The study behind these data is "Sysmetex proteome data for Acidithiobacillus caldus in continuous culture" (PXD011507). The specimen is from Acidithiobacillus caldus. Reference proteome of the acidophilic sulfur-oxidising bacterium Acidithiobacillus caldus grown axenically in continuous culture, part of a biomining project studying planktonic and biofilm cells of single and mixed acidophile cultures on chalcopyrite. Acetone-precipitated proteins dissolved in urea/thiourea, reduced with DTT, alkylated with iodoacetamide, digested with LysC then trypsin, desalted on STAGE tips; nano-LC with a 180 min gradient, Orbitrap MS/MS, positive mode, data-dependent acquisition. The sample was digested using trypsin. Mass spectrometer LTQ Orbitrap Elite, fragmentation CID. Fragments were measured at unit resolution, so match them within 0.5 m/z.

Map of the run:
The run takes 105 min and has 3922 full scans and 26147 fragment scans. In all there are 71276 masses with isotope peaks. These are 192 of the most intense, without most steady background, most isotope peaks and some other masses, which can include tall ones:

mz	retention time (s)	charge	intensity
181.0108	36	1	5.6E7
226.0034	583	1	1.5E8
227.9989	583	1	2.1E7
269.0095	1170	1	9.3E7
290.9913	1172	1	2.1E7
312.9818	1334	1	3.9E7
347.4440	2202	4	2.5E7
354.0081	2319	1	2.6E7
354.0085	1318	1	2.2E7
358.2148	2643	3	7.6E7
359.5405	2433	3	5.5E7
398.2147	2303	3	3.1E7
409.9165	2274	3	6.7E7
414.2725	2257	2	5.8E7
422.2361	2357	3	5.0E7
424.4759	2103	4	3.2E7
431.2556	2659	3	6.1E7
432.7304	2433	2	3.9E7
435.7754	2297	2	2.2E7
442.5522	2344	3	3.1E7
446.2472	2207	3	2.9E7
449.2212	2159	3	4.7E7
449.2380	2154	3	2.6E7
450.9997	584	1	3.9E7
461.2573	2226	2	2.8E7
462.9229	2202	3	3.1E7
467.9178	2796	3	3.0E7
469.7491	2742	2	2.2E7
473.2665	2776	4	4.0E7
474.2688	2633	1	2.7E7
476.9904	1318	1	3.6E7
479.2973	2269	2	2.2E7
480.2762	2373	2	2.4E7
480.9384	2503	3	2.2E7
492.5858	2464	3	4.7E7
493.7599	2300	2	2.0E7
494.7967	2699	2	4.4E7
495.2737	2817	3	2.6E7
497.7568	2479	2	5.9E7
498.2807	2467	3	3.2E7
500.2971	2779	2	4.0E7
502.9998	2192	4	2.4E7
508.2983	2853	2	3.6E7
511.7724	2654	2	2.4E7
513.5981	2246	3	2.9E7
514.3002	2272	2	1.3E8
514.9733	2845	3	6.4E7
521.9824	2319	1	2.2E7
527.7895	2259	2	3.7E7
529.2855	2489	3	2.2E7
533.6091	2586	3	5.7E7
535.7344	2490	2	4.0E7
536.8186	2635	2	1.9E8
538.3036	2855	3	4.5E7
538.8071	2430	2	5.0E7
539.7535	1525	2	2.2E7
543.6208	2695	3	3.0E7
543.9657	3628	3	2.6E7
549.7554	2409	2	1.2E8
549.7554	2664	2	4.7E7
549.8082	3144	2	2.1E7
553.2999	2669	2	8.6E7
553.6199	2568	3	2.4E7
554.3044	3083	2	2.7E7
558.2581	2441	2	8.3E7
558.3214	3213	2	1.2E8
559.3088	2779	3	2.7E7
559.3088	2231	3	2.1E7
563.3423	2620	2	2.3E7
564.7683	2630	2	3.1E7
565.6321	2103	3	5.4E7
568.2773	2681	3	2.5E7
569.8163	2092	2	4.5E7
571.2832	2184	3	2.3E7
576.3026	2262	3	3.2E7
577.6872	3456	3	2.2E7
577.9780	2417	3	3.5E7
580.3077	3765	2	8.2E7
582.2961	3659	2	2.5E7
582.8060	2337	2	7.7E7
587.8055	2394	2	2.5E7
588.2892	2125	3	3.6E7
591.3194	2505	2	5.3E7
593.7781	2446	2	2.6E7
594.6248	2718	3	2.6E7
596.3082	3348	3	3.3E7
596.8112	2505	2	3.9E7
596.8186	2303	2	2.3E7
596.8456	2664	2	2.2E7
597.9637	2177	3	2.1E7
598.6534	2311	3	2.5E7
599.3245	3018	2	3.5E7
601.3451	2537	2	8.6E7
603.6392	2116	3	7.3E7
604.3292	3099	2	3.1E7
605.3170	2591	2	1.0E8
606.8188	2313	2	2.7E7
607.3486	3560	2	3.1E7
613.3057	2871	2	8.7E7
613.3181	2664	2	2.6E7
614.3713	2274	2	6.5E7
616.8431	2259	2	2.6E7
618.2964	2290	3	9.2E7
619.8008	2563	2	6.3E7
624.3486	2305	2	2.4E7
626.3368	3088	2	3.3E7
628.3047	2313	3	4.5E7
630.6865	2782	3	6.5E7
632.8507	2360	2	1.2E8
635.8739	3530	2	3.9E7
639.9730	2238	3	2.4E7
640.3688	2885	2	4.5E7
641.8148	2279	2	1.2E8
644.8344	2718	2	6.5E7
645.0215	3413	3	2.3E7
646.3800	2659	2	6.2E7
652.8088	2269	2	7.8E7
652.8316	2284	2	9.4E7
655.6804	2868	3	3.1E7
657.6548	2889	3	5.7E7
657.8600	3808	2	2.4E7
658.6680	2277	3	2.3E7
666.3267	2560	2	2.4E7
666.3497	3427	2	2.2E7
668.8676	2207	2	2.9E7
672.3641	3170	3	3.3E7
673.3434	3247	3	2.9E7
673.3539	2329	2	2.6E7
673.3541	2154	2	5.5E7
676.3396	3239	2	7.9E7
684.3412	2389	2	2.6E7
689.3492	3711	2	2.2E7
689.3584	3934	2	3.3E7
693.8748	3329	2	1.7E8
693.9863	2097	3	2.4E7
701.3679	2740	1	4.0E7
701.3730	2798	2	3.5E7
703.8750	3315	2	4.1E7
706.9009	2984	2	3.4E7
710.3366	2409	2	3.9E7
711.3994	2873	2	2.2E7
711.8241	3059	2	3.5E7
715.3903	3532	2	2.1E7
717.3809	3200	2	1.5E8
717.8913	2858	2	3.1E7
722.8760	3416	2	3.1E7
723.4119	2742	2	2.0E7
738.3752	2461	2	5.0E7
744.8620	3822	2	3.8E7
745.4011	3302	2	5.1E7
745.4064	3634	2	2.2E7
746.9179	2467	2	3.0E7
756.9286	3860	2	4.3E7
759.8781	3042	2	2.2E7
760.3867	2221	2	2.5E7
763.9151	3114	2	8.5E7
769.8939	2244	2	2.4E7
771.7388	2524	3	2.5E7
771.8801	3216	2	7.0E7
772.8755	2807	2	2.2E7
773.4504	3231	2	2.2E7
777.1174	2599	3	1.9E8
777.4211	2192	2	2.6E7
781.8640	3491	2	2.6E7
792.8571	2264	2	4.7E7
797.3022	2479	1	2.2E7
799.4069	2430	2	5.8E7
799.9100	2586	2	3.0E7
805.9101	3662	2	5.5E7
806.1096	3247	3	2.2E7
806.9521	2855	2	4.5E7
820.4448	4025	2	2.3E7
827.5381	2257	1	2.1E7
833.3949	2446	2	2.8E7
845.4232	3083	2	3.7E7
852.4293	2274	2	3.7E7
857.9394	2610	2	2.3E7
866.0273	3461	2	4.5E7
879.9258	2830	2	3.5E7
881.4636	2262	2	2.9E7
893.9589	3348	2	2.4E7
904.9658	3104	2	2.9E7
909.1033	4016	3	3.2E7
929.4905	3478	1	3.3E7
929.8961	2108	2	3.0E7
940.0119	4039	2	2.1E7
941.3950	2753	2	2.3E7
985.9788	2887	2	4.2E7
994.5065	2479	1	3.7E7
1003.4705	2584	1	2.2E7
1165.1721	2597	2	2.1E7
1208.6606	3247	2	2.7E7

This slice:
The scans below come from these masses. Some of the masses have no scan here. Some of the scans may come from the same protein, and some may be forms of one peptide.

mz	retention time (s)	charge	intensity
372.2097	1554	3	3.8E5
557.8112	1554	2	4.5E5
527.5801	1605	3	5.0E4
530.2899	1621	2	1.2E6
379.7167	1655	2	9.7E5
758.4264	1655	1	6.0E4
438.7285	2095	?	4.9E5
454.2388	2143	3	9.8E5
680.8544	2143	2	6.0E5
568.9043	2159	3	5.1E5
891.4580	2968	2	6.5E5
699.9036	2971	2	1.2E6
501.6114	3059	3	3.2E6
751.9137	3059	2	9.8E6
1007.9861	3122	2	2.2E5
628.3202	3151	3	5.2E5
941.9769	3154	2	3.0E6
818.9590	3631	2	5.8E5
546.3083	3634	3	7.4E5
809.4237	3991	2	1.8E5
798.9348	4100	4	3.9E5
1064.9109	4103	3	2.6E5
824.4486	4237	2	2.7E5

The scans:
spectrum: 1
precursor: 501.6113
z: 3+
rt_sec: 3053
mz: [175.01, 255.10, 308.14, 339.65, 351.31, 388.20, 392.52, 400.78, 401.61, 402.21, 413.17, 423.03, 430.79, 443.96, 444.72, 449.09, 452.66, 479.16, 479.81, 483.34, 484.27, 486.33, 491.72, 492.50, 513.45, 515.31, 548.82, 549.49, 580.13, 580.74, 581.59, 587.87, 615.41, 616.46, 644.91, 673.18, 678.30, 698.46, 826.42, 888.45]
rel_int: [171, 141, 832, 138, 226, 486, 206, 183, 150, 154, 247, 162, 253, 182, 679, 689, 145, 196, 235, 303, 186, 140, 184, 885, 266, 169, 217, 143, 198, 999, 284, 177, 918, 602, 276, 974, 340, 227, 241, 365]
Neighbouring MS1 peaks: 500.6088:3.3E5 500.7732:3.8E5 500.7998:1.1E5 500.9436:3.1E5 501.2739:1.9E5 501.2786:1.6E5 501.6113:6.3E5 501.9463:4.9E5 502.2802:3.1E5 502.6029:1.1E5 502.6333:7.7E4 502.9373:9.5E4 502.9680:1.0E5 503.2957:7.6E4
Ranked matches:
1. HLPSNEPIPMLVR, probability 0.90
Source protein: Probable periplasmic serine endoprotease DegP-like (BAE27_11610, A0A1E7YVL6)
Marked peaks: 175.01 (y1), 308.14 (y5^2), 339.65 (b6^2), 388.20 (b7^2), 413.17 (y7^2), 444.72 (b8^2), 615.41 (y5 or b11^2), 678.30 (b6), 888.45 (b8)

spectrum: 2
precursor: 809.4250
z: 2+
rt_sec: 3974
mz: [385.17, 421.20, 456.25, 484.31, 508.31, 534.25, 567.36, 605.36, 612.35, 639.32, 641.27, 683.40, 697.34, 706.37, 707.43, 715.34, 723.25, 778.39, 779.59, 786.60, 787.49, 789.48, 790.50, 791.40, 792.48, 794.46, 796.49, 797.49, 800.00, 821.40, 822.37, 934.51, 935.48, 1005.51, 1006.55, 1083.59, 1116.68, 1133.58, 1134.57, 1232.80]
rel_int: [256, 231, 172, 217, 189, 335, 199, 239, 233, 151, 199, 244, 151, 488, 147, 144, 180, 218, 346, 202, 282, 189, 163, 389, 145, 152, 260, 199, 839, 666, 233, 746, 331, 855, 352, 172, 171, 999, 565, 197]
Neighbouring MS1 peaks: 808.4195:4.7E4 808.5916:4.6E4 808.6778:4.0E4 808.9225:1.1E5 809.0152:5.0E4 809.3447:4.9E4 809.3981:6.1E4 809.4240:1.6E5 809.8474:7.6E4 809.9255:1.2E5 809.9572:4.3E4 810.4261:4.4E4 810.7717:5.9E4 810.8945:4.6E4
Ranked matches:
1. LGVDVQALDTALMDR isolated at M+1, probability 0.99
Source protein: Probable periplasmic serine endoprotease DegP-like (BAE27_10005, A0A1E7YLX1)
Marked peaks: 385.17 (b4), 421.20 (y3), 456.25 (a5), 484.31 (b5), 534.25 (y4), 567.36 (y10^2), 605.36 (y5), 612.35 (b6), 683.40 (b7), 706.37 (y6), 707.43 (y6 isotope), 778.39 (b8-H2O), 796.49 (b8), 800.00 (p-H2O^2), 821.40 (y7), 822.37 (y7 isotope), 934.51 (y8), 935.48 (y8 isotope), 1005.51 (y9), 1006.55 (y9 isotope), 1083.59 (b11), 1133.58 (y10), 1134.57 (y10 isotope)

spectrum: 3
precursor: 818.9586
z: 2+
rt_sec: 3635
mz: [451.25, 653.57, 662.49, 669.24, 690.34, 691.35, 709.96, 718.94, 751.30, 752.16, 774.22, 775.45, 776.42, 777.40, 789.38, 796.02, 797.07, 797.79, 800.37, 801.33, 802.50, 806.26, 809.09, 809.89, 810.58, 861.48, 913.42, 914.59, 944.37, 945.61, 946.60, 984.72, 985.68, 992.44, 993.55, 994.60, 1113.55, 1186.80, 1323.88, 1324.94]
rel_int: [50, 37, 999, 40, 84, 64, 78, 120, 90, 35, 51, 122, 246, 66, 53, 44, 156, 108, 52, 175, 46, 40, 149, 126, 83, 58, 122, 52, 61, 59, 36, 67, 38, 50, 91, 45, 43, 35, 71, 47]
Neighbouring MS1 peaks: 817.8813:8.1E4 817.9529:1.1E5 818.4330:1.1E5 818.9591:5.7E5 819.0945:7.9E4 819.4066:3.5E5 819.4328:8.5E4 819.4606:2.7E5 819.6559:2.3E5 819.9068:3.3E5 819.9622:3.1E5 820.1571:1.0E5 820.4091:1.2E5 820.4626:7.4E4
Ranked matches:
1. LSIPLEAHPLDLYR, probability 0.99
Source protein: Anthranilate synthase component 1 (trpE, A0A1E7YIS7)
Marked peaks: 451.25 (y3), 662.49 (y11^2), 718.94 (y12^2), 776.42 (y6), 777.40 (y6 isotope), 861.48 (b8), 913.42 (y7), 914.59 (y7 isotope), 984.72 (y8), 985.68 (y8 isotope), 1113.55 (y9), 1186.80 (b11), 1323.88 (y11), 1324.94 (y11 isotope)

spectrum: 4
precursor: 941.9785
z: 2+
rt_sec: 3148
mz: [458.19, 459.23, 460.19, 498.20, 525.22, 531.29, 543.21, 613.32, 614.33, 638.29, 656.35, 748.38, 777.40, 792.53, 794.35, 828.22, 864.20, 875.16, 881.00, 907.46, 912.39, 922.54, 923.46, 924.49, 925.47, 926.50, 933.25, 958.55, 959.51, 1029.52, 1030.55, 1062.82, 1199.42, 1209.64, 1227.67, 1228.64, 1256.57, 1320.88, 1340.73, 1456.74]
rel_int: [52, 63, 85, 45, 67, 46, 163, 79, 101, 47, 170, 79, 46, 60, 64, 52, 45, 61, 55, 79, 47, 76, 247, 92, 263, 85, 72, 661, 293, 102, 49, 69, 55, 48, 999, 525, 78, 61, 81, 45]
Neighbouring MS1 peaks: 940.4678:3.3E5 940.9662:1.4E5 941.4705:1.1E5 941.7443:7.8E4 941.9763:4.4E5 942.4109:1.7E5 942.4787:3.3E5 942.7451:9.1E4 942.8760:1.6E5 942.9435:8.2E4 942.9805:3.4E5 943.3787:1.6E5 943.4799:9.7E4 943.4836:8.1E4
Ranked matches:
1. IDAQDLPTAPLGNSDDLK, probability 0.90
Source protein: Probable periplasmic serine endoprotease DegP-like (BAE27_10005, A0A1E7YLX1)
Marked peaks: 525.22 (b5-H2O), 543.21 (b5), 614.33 (y12^2), 638.29 (b6-H2O), 656.35 (b6), 748.38 (y7), 792.53 (y15^2), 907.46 (b9-H2O), 925.47 (b9), 926.50 (b9 isotope), 958.55 (y9), 959.51 (y9 isotope), 1029.52 (y10), 1030.55 (y10 isotope), 1209.64 (y12-H2O), 1227.67 (y12), 1228.64 (y12 isotope), 1340.73 (y13)

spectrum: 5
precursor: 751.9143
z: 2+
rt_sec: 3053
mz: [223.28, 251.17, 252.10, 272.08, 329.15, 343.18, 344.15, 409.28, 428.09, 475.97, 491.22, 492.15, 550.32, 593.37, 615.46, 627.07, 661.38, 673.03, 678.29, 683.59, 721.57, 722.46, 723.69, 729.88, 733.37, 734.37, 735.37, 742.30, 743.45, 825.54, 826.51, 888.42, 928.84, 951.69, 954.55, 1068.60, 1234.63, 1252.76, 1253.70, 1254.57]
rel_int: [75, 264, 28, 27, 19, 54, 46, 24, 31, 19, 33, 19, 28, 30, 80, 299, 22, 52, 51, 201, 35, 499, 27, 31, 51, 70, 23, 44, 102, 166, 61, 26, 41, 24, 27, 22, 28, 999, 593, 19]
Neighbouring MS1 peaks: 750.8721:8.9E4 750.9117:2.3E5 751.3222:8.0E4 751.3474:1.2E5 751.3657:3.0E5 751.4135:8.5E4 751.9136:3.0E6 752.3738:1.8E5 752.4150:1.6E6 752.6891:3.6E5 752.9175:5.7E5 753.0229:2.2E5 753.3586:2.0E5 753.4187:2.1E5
Ranked matches:
1. HLPSNEPIPMLVR, probability 0.99
Source protein: Probable periplasmic serine endoprotease DegP-like (BAE27_11610, A0A1E7YVL6)
Marked peaks: 223.28 (a2), 251.17 (b2), 615.46 (y5), 627.07 (y11^2), 661.38 (b6-NH3), 678.29 (b6), 683.59 (y12^2), 825.54 (y7), 826.51 (y7 isotope), 888.42 (b8), 954.55 (y8), 1068.60 (y9), 1234.63 (y11-H2O), 1252.76 (y11), 1253.70 (y11 isotope)

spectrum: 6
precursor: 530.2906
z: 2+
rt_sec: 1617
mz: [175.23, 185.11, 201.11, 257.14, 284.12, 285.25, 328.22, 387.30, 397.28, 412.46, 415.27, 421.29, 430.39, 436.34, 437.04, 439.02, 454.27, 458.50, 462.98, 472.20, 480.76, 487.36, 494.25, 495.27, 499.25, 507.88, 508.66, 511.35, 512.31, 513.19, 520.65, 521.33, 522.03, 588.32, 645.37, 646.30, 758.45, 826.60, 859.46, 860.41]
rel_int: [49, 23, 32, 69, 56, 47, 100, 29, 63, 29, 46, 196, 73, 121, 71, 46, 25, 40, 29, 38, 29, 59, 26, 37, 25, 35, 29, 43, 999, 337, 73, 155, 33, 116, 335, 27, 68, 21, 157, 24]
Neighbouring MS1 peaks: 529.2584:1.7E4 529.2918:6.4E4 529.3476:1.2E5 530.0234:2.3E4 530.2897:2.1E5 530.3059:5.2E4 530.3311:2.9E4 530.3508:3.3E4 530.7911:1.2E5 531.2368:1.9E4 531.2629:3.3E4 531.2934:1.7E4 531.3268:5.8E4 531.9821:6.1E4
Ranked matches:
1. VTTLGPQESK, probability 0.99
Source protein: Probable periplasmic serine endoprotease DegP-like (BAE27_11610, A0A1E7YVL6)
Marked peaks: 201.11 (b2), 284.12 (b3-H2O), 387.30 (a4), 397.28 (b4-H2O), 415.27 (b4), 421.29 (y8-H2O^2), 430.39 (y8^2), 454.27 (b5-H2O), 472.20 (b5), 480.76 (y9^2), 521.33 (p-H2O^2), 588.32 (y5), 645.37 (y6), 646.30 (y6 isotope), 758.45 (y7), 859.46 (y8), 860.41 (y8 isotope)

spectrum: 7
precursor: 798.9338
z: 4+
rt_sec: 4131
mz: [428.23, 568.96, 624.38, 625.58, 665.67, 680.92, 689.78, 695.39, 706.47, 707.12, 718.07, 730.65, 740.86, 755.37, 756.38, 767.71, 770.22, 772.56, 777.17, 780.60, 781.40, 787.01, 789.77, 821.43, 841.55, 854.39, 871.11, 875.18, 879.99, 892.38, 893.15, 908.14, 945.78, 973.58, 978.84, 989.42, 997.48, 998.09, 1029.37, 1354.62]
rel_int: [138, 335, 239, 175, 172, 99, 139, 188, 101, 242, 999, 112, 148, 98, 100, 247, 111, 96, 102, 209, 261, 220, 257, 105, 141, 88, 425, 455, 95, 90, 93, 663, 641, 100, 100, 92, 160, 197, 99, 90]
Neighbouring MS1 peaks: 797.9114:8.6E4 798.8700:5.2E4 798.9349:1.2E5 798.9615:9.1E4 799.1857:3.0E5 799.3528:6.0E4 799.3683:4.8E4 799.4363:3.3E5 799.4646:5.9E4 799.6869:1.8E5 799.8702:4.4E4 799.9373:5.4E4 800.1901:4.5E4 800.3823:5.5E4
Ranked matches:
1. SGDVIVTYNHIPIYSVGQLPPLVGDTRPGK, probability 0.90
Source protein: Probable periplasmic serine endoprotease DegP-like (BAE27_11610, A0A1E7YVL6)
Marked peaks: 568.96 (y11^2), 665.67 (y19^3), 718.07 (y14^2), 767.71 (y15^2), 787.01 (b14^2 or y22^3), 821.43 (b15-H2O^2), 871.11 (b16-H2O^2), 875.18 (y24^3), 879.99 (b16^2), 892.38 (y17^2), 908.14 (y25^3), 945.78 (y26^3), 978.84 (y27^3), 997.48 (y19^2 or b28^3), 1029.37 (b19^2)

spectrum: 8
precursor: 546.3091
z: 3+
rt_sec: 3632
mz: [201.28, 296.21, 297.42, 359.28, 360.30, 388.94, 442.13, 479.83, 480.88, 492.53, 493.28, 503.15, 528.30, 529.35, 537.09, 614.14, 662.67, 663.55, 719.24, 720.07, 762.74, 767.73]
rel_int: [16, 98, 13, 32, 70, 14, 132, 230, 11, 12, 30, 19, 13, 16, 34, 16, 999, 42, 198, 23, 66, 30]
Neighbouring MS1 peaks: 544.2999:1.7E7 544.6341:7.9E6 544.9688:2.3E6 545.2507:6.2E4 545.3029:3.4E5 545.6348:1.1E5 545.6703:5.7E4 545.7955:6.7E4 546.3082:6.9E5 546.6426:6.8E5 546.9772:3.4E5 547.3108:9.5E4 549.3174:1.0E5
Ranked matches:
1. LSIPLEAHPLDLYR, probability 0.99
Source protein: Anthranilate synthase component 1 (trpE, A0A1E7YIS7)
Marked peaks: 296.21 (b3-H2O), 442.13 (y11^3), 479.83 (b9^2 or y12^3), 662.67 (y11^2), 719.24 (y12^2), 762.74 (y13^2)

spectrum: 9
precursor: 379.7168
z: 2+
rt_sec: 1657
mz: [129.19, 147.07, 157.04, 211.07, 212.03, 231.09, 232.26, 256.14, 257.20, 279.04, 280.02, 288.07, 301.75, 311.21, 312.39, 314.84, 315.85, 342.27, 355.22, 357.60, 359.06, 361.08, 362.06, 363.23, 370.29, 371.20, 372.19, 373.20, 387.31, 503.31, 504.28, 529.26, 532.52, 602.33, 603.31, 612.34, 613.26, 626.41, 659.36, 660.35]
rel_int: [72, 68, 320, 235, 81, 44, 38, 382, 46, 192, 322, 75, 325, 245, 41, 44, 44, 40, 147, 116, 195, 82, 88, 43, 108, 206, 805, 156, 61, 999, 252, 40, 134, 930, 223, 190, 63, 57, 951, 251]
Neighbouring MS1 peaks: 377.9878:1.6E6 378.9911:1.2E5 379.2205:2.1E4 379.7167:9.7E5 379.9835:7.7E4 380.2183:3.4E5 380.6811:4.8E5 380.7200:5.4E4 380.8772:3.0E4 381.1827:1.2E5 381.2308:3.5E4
Ranked matches:
1. VGVMPQK, probability 0.99
Source protein: Probable periplasmic serine endoprotease DegP-like (BAE27_11610, A0A1E7YVL6)
Marked peaks: 147.07 (y1), 157.04 (b2), 256.14 (b3), 301.75 (y5^2), 355.22 (y3-NH3), 372.19 (y3), 373.20 (y3 isotope), 387.31 (b4), 503.31 (y4), 504.28 (y4 isotope), 602.33 (y5), 603.31 (y5 isotope), 612.34 (b6), 613.26 (b6 isotope), 659.36 (y6), 660.35 (y6 isotope)

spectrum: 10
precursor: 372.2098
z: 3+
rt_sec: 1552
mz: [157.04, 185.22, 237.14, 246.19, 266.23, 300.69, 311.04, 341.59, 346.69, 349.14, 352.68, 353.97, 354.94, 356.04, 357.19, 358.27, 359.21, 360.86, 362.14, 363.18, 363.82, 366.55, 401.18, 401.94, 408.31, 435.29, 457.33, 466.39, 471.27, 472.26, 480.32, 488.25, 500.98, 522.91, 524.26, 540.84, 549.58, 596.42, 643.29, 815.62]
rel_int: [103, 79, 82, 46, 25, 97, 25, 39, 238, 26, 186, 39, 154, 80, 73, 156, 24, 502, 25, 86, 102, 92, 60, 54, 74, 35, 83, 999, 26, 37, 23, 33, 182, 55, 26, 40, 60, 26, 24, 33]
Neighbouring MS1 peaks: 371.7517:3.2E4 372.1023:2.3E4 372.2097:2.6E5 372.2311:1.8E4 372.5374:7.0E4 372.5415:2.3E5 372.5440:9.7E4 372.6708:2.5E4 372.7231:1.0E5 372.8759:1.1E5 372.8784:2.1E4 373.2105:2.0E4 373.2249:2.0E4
Ranked matches:
1. NGKPETIEVK, probability 0.99
Source protein: Probable periplasmic serine endoprotease DegP-like (BAE27_11610, A0A1E7YVL6)
Marked peaks: 246.19 (y2), 358.27 (y3-NH3), 359.21 (y3-NH3 isotope), 366.55 (p-H2O^3), 408.31 (y7^2), 435.29 (b8^2), 471.27 (y4-NH3), 472.26 (y8^2), 488.25 (y4), 500.98 (y9^2), 815.62 (y7)

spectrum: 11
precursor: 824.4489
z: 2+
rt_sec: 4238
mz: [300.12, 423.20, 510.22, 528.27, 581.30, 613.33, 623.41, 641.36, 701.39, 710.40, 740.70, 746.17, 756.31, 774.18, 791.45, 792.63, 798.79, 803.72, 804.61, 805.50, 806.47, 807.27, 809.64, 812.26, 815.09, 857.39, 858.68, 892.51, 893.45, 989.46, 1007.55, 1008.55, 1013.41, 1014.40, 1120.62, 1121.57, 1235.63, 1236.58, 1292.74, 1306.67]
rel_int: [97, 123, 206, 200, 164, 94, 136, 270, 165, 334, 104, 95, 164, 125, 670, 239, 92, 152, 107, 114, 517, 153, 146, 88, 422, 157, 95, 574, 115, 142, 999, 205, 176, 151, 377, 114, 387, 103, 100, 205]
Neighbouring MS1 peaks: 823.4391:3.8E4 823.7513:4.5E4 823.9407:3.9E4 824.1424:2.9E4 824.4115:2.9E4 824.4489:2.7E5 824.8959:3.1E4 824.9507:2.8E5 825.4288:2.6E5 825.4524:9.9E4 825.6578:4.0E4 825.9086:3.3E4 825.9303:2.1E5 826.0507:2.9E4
Ranked matches:
1. EVLADLDTPLSAYLK, probability 0.99
Source protein: Anthranilate synthase component 1 (trpE, A0A1E7YIS7)
Marked peaks: 423.20 (y3), 510.22 (b5-H2O), 528.27 (b5), 581.30 (y5), 613.33 (a6), 623.41 (b6-H2O), 641.36 (b6), 701.39 (y13-H2O^2), 710.40 (y13^2), 756.31 (b7), 791.45 (y7), 792.63 (y7 isotope), 815.09 (p-H2O^2), 857.39 (b8), 892.51 (y8), 893.45 (y8 isotope), 989.46 (y9-H2O), 1007.55 (y9), 1008.55 (y9 isotope), 1120.62 (y10), 1121.57 (y10 isotope), 1235.63 (y11), 1236.58 (y11 isotope), 1306.67 (y12)

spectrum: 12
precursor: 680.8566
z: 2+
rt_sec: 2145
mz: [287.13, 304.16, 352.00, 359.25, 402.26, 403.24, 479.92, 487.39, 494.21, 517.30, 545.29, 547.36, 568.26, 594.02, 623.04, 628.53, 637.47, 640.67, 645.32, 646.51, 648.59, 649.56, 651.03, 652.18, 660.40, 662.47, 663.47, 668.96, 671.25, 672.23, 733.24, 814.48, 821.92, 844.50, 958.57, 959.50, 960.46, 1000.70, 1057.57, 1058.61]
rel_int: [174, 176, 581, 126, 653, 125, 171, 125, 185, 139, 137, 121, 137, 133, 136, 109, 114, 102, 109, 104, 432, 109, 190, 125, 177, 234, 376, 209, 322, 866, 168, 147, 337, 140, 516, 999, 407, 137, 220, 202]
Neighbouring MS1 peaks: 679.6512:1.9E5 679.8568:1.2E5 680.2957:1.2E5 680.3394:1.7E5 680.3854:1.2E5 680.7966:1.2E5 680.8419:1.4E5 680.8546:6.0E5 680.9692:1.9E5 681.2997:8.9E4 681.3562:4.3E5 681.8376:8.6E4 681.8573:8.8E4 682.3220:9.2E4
Ranked matches:
1. FRVPQSEDVAGR, probability 0.99
Source protein: Anthranilate synthase component 1 (trpE, A0A1E7YIS7)
Marked peaks: 287.13 (b2-NH3), 304.16 (b2), 402.26 (y4), 403.24 (b3), 479.92 (y9^2), 517.30 (y5), 594.02 (b11^2), 628.53 (b5), 672.23 (p-H2O^2), 733.24 (y7), 844.50 (b7), 958.57 (y9), 959.50 (b8), 960.46 (b8 isotope), 1057.57 (y10), 1058.61 (b9)

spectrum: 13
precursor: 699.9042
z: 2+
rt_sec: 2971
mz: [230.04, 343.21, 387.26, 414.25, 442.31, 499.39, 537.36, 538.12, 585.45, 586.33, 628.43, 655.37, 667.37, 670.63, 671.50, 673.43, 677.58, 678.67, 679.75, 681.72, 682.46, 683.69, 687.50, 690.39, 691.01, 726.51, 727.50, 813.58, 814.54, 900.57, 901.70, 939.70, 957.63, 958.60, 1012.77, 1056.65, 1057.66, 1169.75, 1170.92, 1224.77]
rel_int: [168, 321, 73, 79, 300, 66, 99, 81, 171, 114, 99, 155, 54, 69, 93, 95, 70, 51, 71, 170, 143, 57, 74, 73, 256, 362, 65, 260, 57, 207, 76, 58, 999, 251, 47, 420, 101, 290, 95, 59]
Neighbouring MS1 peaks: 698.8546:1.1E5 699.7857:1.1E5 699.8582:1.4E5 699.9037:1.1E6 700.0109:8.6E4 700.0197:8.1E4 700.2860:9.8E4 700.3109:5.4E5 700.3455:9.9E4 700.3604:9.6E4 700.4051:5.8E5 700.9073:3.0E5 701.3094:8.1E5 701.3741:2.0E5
Ranked matches:
1. TQLVGSSPEILVR, probability 0.99
Source protein: Anthranilate synthase component 1 (trpE, A0A1E7YIS7)
Marked peaks: 230.04 (b2), 343.21 (b3), 387.26 (y3), 414.25 (a4), 442.31 (b4), 499.39 (b5), 585.45 (y11^2), 655.37 (b7-H2O), 673.43 (b7), 691.01 (p-H2O^2), 726.51 (y6), 727.50 (y6 isotope), 813.58 (y7), 814.54 (y7 isotope), 900.57 (y8), 901.70 (y8 isotope), 939.70 (y9-H2O), 957.63 (y9), 958.60 (y9 isotope), 1012.77 (b10), 1056.65 (y10), 1057.66 (y10 isotope), 1169.75 (y11), 1170.92 (y11 isotope), 1224.77 (b12)

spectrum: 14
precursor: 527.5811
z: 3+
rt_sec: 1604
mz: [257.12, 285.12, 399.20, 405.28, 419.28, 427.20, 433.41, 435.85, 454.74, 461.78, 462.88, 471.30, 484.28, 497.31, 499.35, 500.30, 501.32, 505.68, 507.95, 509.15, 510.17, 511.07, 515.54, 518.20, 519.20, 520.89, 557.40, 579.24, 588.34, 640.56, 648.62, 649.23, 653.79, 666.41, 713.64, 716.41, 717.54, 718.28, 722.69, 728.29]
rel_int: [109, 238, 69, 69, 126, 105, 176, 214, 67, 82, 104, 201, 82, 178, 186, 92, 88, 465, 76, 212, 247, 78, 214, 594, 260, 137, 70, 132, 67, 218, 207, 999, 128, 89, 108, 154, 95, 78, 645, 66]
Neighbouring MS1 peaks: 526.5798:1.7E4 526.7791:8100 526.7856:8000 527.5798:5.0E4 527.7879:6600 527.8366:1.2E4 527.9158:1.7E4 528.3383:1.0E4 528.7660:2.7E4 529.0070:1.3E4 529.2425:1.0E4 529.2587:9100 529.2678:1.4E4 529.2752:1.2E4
Ranked matches:
1. HFGGSQGGHGASPQEK, probability 0.99
Source protein: Probable periplasmic serine endoprotease DegP-like (BAE27_10005, A0A1E7YLX1)
Marked peaks: 257.12 (a2), 285.12 (b2), 399.20 (b4), 433.41 (b9^2), 461.78 (b10^2), 484.28 (y10^2 or y4-NH3), 497.31 (b11^2), 588.34 (y5), 649.23 (y14^2), 653.79 (b14^2), 716.41 (y7), 718.28 (b15^2), 722.69 (y15^2), 728.29 (b8)

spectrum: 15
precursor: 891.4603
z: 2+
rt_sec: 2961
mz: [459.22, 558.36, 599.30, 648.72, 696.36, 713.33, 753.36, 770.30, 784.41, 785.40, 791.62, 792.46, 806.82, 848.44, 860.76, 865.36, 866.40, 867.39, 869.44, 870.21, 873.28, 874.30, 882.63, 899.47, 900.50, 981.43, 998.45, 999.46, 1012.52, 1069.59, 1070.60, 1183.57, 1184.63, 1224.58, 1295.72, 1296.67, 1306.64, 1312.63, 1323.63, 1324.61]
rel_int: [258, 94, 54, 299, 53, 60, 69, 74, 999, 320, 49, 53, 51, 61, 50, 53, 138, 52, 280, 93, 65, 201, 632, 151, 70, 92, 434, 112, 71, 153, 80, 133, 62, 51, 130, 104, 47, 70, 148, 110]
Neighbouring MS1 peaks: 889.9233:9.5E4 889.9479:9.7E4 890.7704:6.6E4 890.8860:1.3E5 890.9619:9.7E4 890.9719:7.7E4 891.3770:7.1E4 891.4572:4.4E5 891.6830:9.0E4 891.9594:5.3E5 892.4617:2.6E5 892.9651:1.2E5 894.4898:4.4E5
Ranked matches:
1. AVDLAENGLDPEVGVQR, probability 0.99
Source protein: Anthranilate synthase component 1 (trpE, A0A1E7YIS7)
Marked peaks: 459.22 (y4), 558.36 (y5), 599.30 (b6), 696.36 (b7-NH3), 713.33 (b7), 753.36 (b8-NH3), 770.30 (b8), 784.41 (y7), 785.40 (y7 isotope), 865.36 (b9-H2O), 866.40 (b9-NH3), 867.39 (b9-NH3 isotope), 882.63 (p-H2O^2), 899.47 (y8), 900.50 (y8 isotope), 981.43 (b10-NH3), 998.45 (b10), 999.46 (b10 isotope), 1012.52 (y9), 1069.59 (y10), 1070.60 (y10 isotope), 1183.57 (y11), 1184.63 (y11 isotope), 1224.58 (b12), 1295.72 (a13 or y12-NH3), 1306.64 (b13-NH3), 1312.63 (y12), 1323.63 (b13), 1324.61 (b13 isotope)

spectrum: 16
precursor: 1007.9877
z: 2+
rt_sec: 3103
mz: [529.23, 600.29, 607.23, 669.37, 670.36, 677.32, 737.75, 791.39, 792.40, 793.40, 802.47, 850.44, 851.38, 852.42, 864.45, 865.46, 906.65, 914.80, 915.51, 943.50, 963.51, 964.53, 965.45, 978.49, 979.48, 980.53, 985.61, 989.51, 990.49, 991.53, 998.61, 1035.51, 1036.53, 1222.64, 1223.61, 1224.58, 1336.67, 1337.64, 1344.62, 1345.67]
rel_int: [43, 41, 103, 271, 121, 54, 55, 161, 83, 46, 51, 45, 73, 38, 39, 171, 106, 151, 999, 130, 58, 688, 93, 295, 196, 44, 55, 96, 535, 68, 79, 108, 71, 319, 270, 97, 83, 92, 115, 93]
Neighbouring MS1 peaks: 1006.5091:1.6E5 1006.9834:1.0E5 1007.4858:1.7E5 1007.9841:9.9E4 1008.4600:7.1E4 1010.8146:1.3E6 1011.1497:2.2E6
Ranked matches:
1. AIPEEHNPFPPDSPFYR isolated at M+2, probability 0.85
Source protein: Probable periplasmic serine endoprotease DegP-like (BAE27_10005, A0A1E7YLX1)
Marked peaks: 669.37 (y5), 670.36 (y5 isotope), 677.32 (b6), 791.39 (b7), 792.40 (b7 isotope), 864.45 (y7-NH3), 914.80 (y15^2), 978.49 (y8), 979.48 (y8 isotope), 1035.51 (b9), 1036.53 (b9 isotope), 1222.64 (y10), 1223.61 (y10 isotope), 1336.67 (y11), 1344.62 (b12), 1345.67 (b12 isotope)

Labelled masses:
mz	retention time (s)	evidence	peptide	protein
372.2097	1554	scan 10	NGKPETIEVK	Probable periplasmic serine endoprotease DegP-like (A0A1E7YVL6)
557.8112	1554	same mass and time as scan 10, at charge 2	NGKPETIEVK	Probable periplasmic serine endoprotease DegP-like (A0A1E7YVL6)
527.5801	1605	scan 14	HFGGSQGGHGASPQEK	Probable periplasmic serine endoprotease DegP-like (A0A1E7YLX1)
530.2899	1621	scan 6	VTTLGPQESK	Probable periplasmic serine endoprotease DegP-like (A0A1E7YVL6)
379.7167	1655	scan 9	VGVMPQK	Probable periplasmic serine endoprotease DegP-like (A0A1E7YVL6)
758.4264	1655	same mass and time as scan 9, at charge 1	VGVMPQK	Probable periplasmic serine endoprotease DegP-like (A0A1E7YVL6)
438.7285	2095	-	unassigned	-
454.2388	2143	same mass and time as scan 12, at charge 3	FRVPQSEDVAGR	trpE
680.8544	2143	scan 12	FRVPQSEDVAGR	trpE
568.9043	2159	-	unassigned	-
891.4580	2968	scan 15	AVDLAENGLDPEVGVQR	trpE
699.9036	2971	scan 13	TQLVGSSPEILVR	trpE
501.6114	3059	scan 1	HLPSNEPIPMLVR	Probable periplasmic serine endoprotease DegP-like (A0A1E7YVL6)
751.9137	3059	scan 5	HLPSNEPIPMLVR	Probable periplasmic serine endoprotease DegP-like (A0A1E7YVL6)
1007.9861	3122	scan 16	AIPEEHNPFPPDSPFYR isolated at M+2	Probable periplasmic serine endoprotease DegP-like (A0A1E7YLX1)
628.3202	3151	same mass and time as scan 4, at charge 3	IDAQDLPTAPLGNSDDLK	Probable periplasmic serine endoprotease DegP-like (A0A1E7YLX1)
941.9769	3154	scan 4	IDAQDLPTAPLGNSDDLK	Probable periplasmic serine endoprotease DegP-like (A0A1E7YLX1)
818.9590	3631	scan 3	LSIPLEAHPLDLYR	trpE
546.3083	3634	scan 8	LSIPLEAHPLDLYR	trpE
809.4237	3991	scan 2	LGVDVQALDTALMDR isolated at M+1	Probable periplasmic serine endoprotease DegP-like (A0A1E7YLX1)
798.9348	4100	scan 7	SGDVIVTYNHIPIYSVGQLPPLVGDTRPGK	Probable periplasmic serine endoprotease DegP-like (A0A1E7YVL6)
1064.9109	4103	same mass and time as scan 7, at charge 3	SGDVIVTYNHIPIYSVGQLPPLVGDTRPGK	Probable periplasmic serine endoprotease DegP-like (A0A1E7YVL6)
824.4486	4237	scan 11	EVLADLDTPLSAYLK	trpE

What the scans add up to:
- Scans 1, 5, 6, 7, 9 and 10: 5 peptides of Probable periplasmic serine endoprotease DegP-like (BAE27_11610, A0A1E7YVL6). These scans cover residues 338-367, 376-392, 411-420 and 469-481 of its 496 residues.
- Scans 2, 4, 14 and 16: 4 peptides of Probable periplasmic serine endoprotease DegP-like (BAE27_10005, A0A1E7YLX1). These scans cover residues 81-97, 101-116, 173-190 and 412-426 of its 501 residues.
- Scans 3, 8, 11, 12, 13 and 15: 5 peptides of Anthranilate synthase component 1 (trpE, A0A1E7YIS7). These scans cover residues 23-37, 105-116, 254-267, 286-298 and 486-502 of its 502 residues.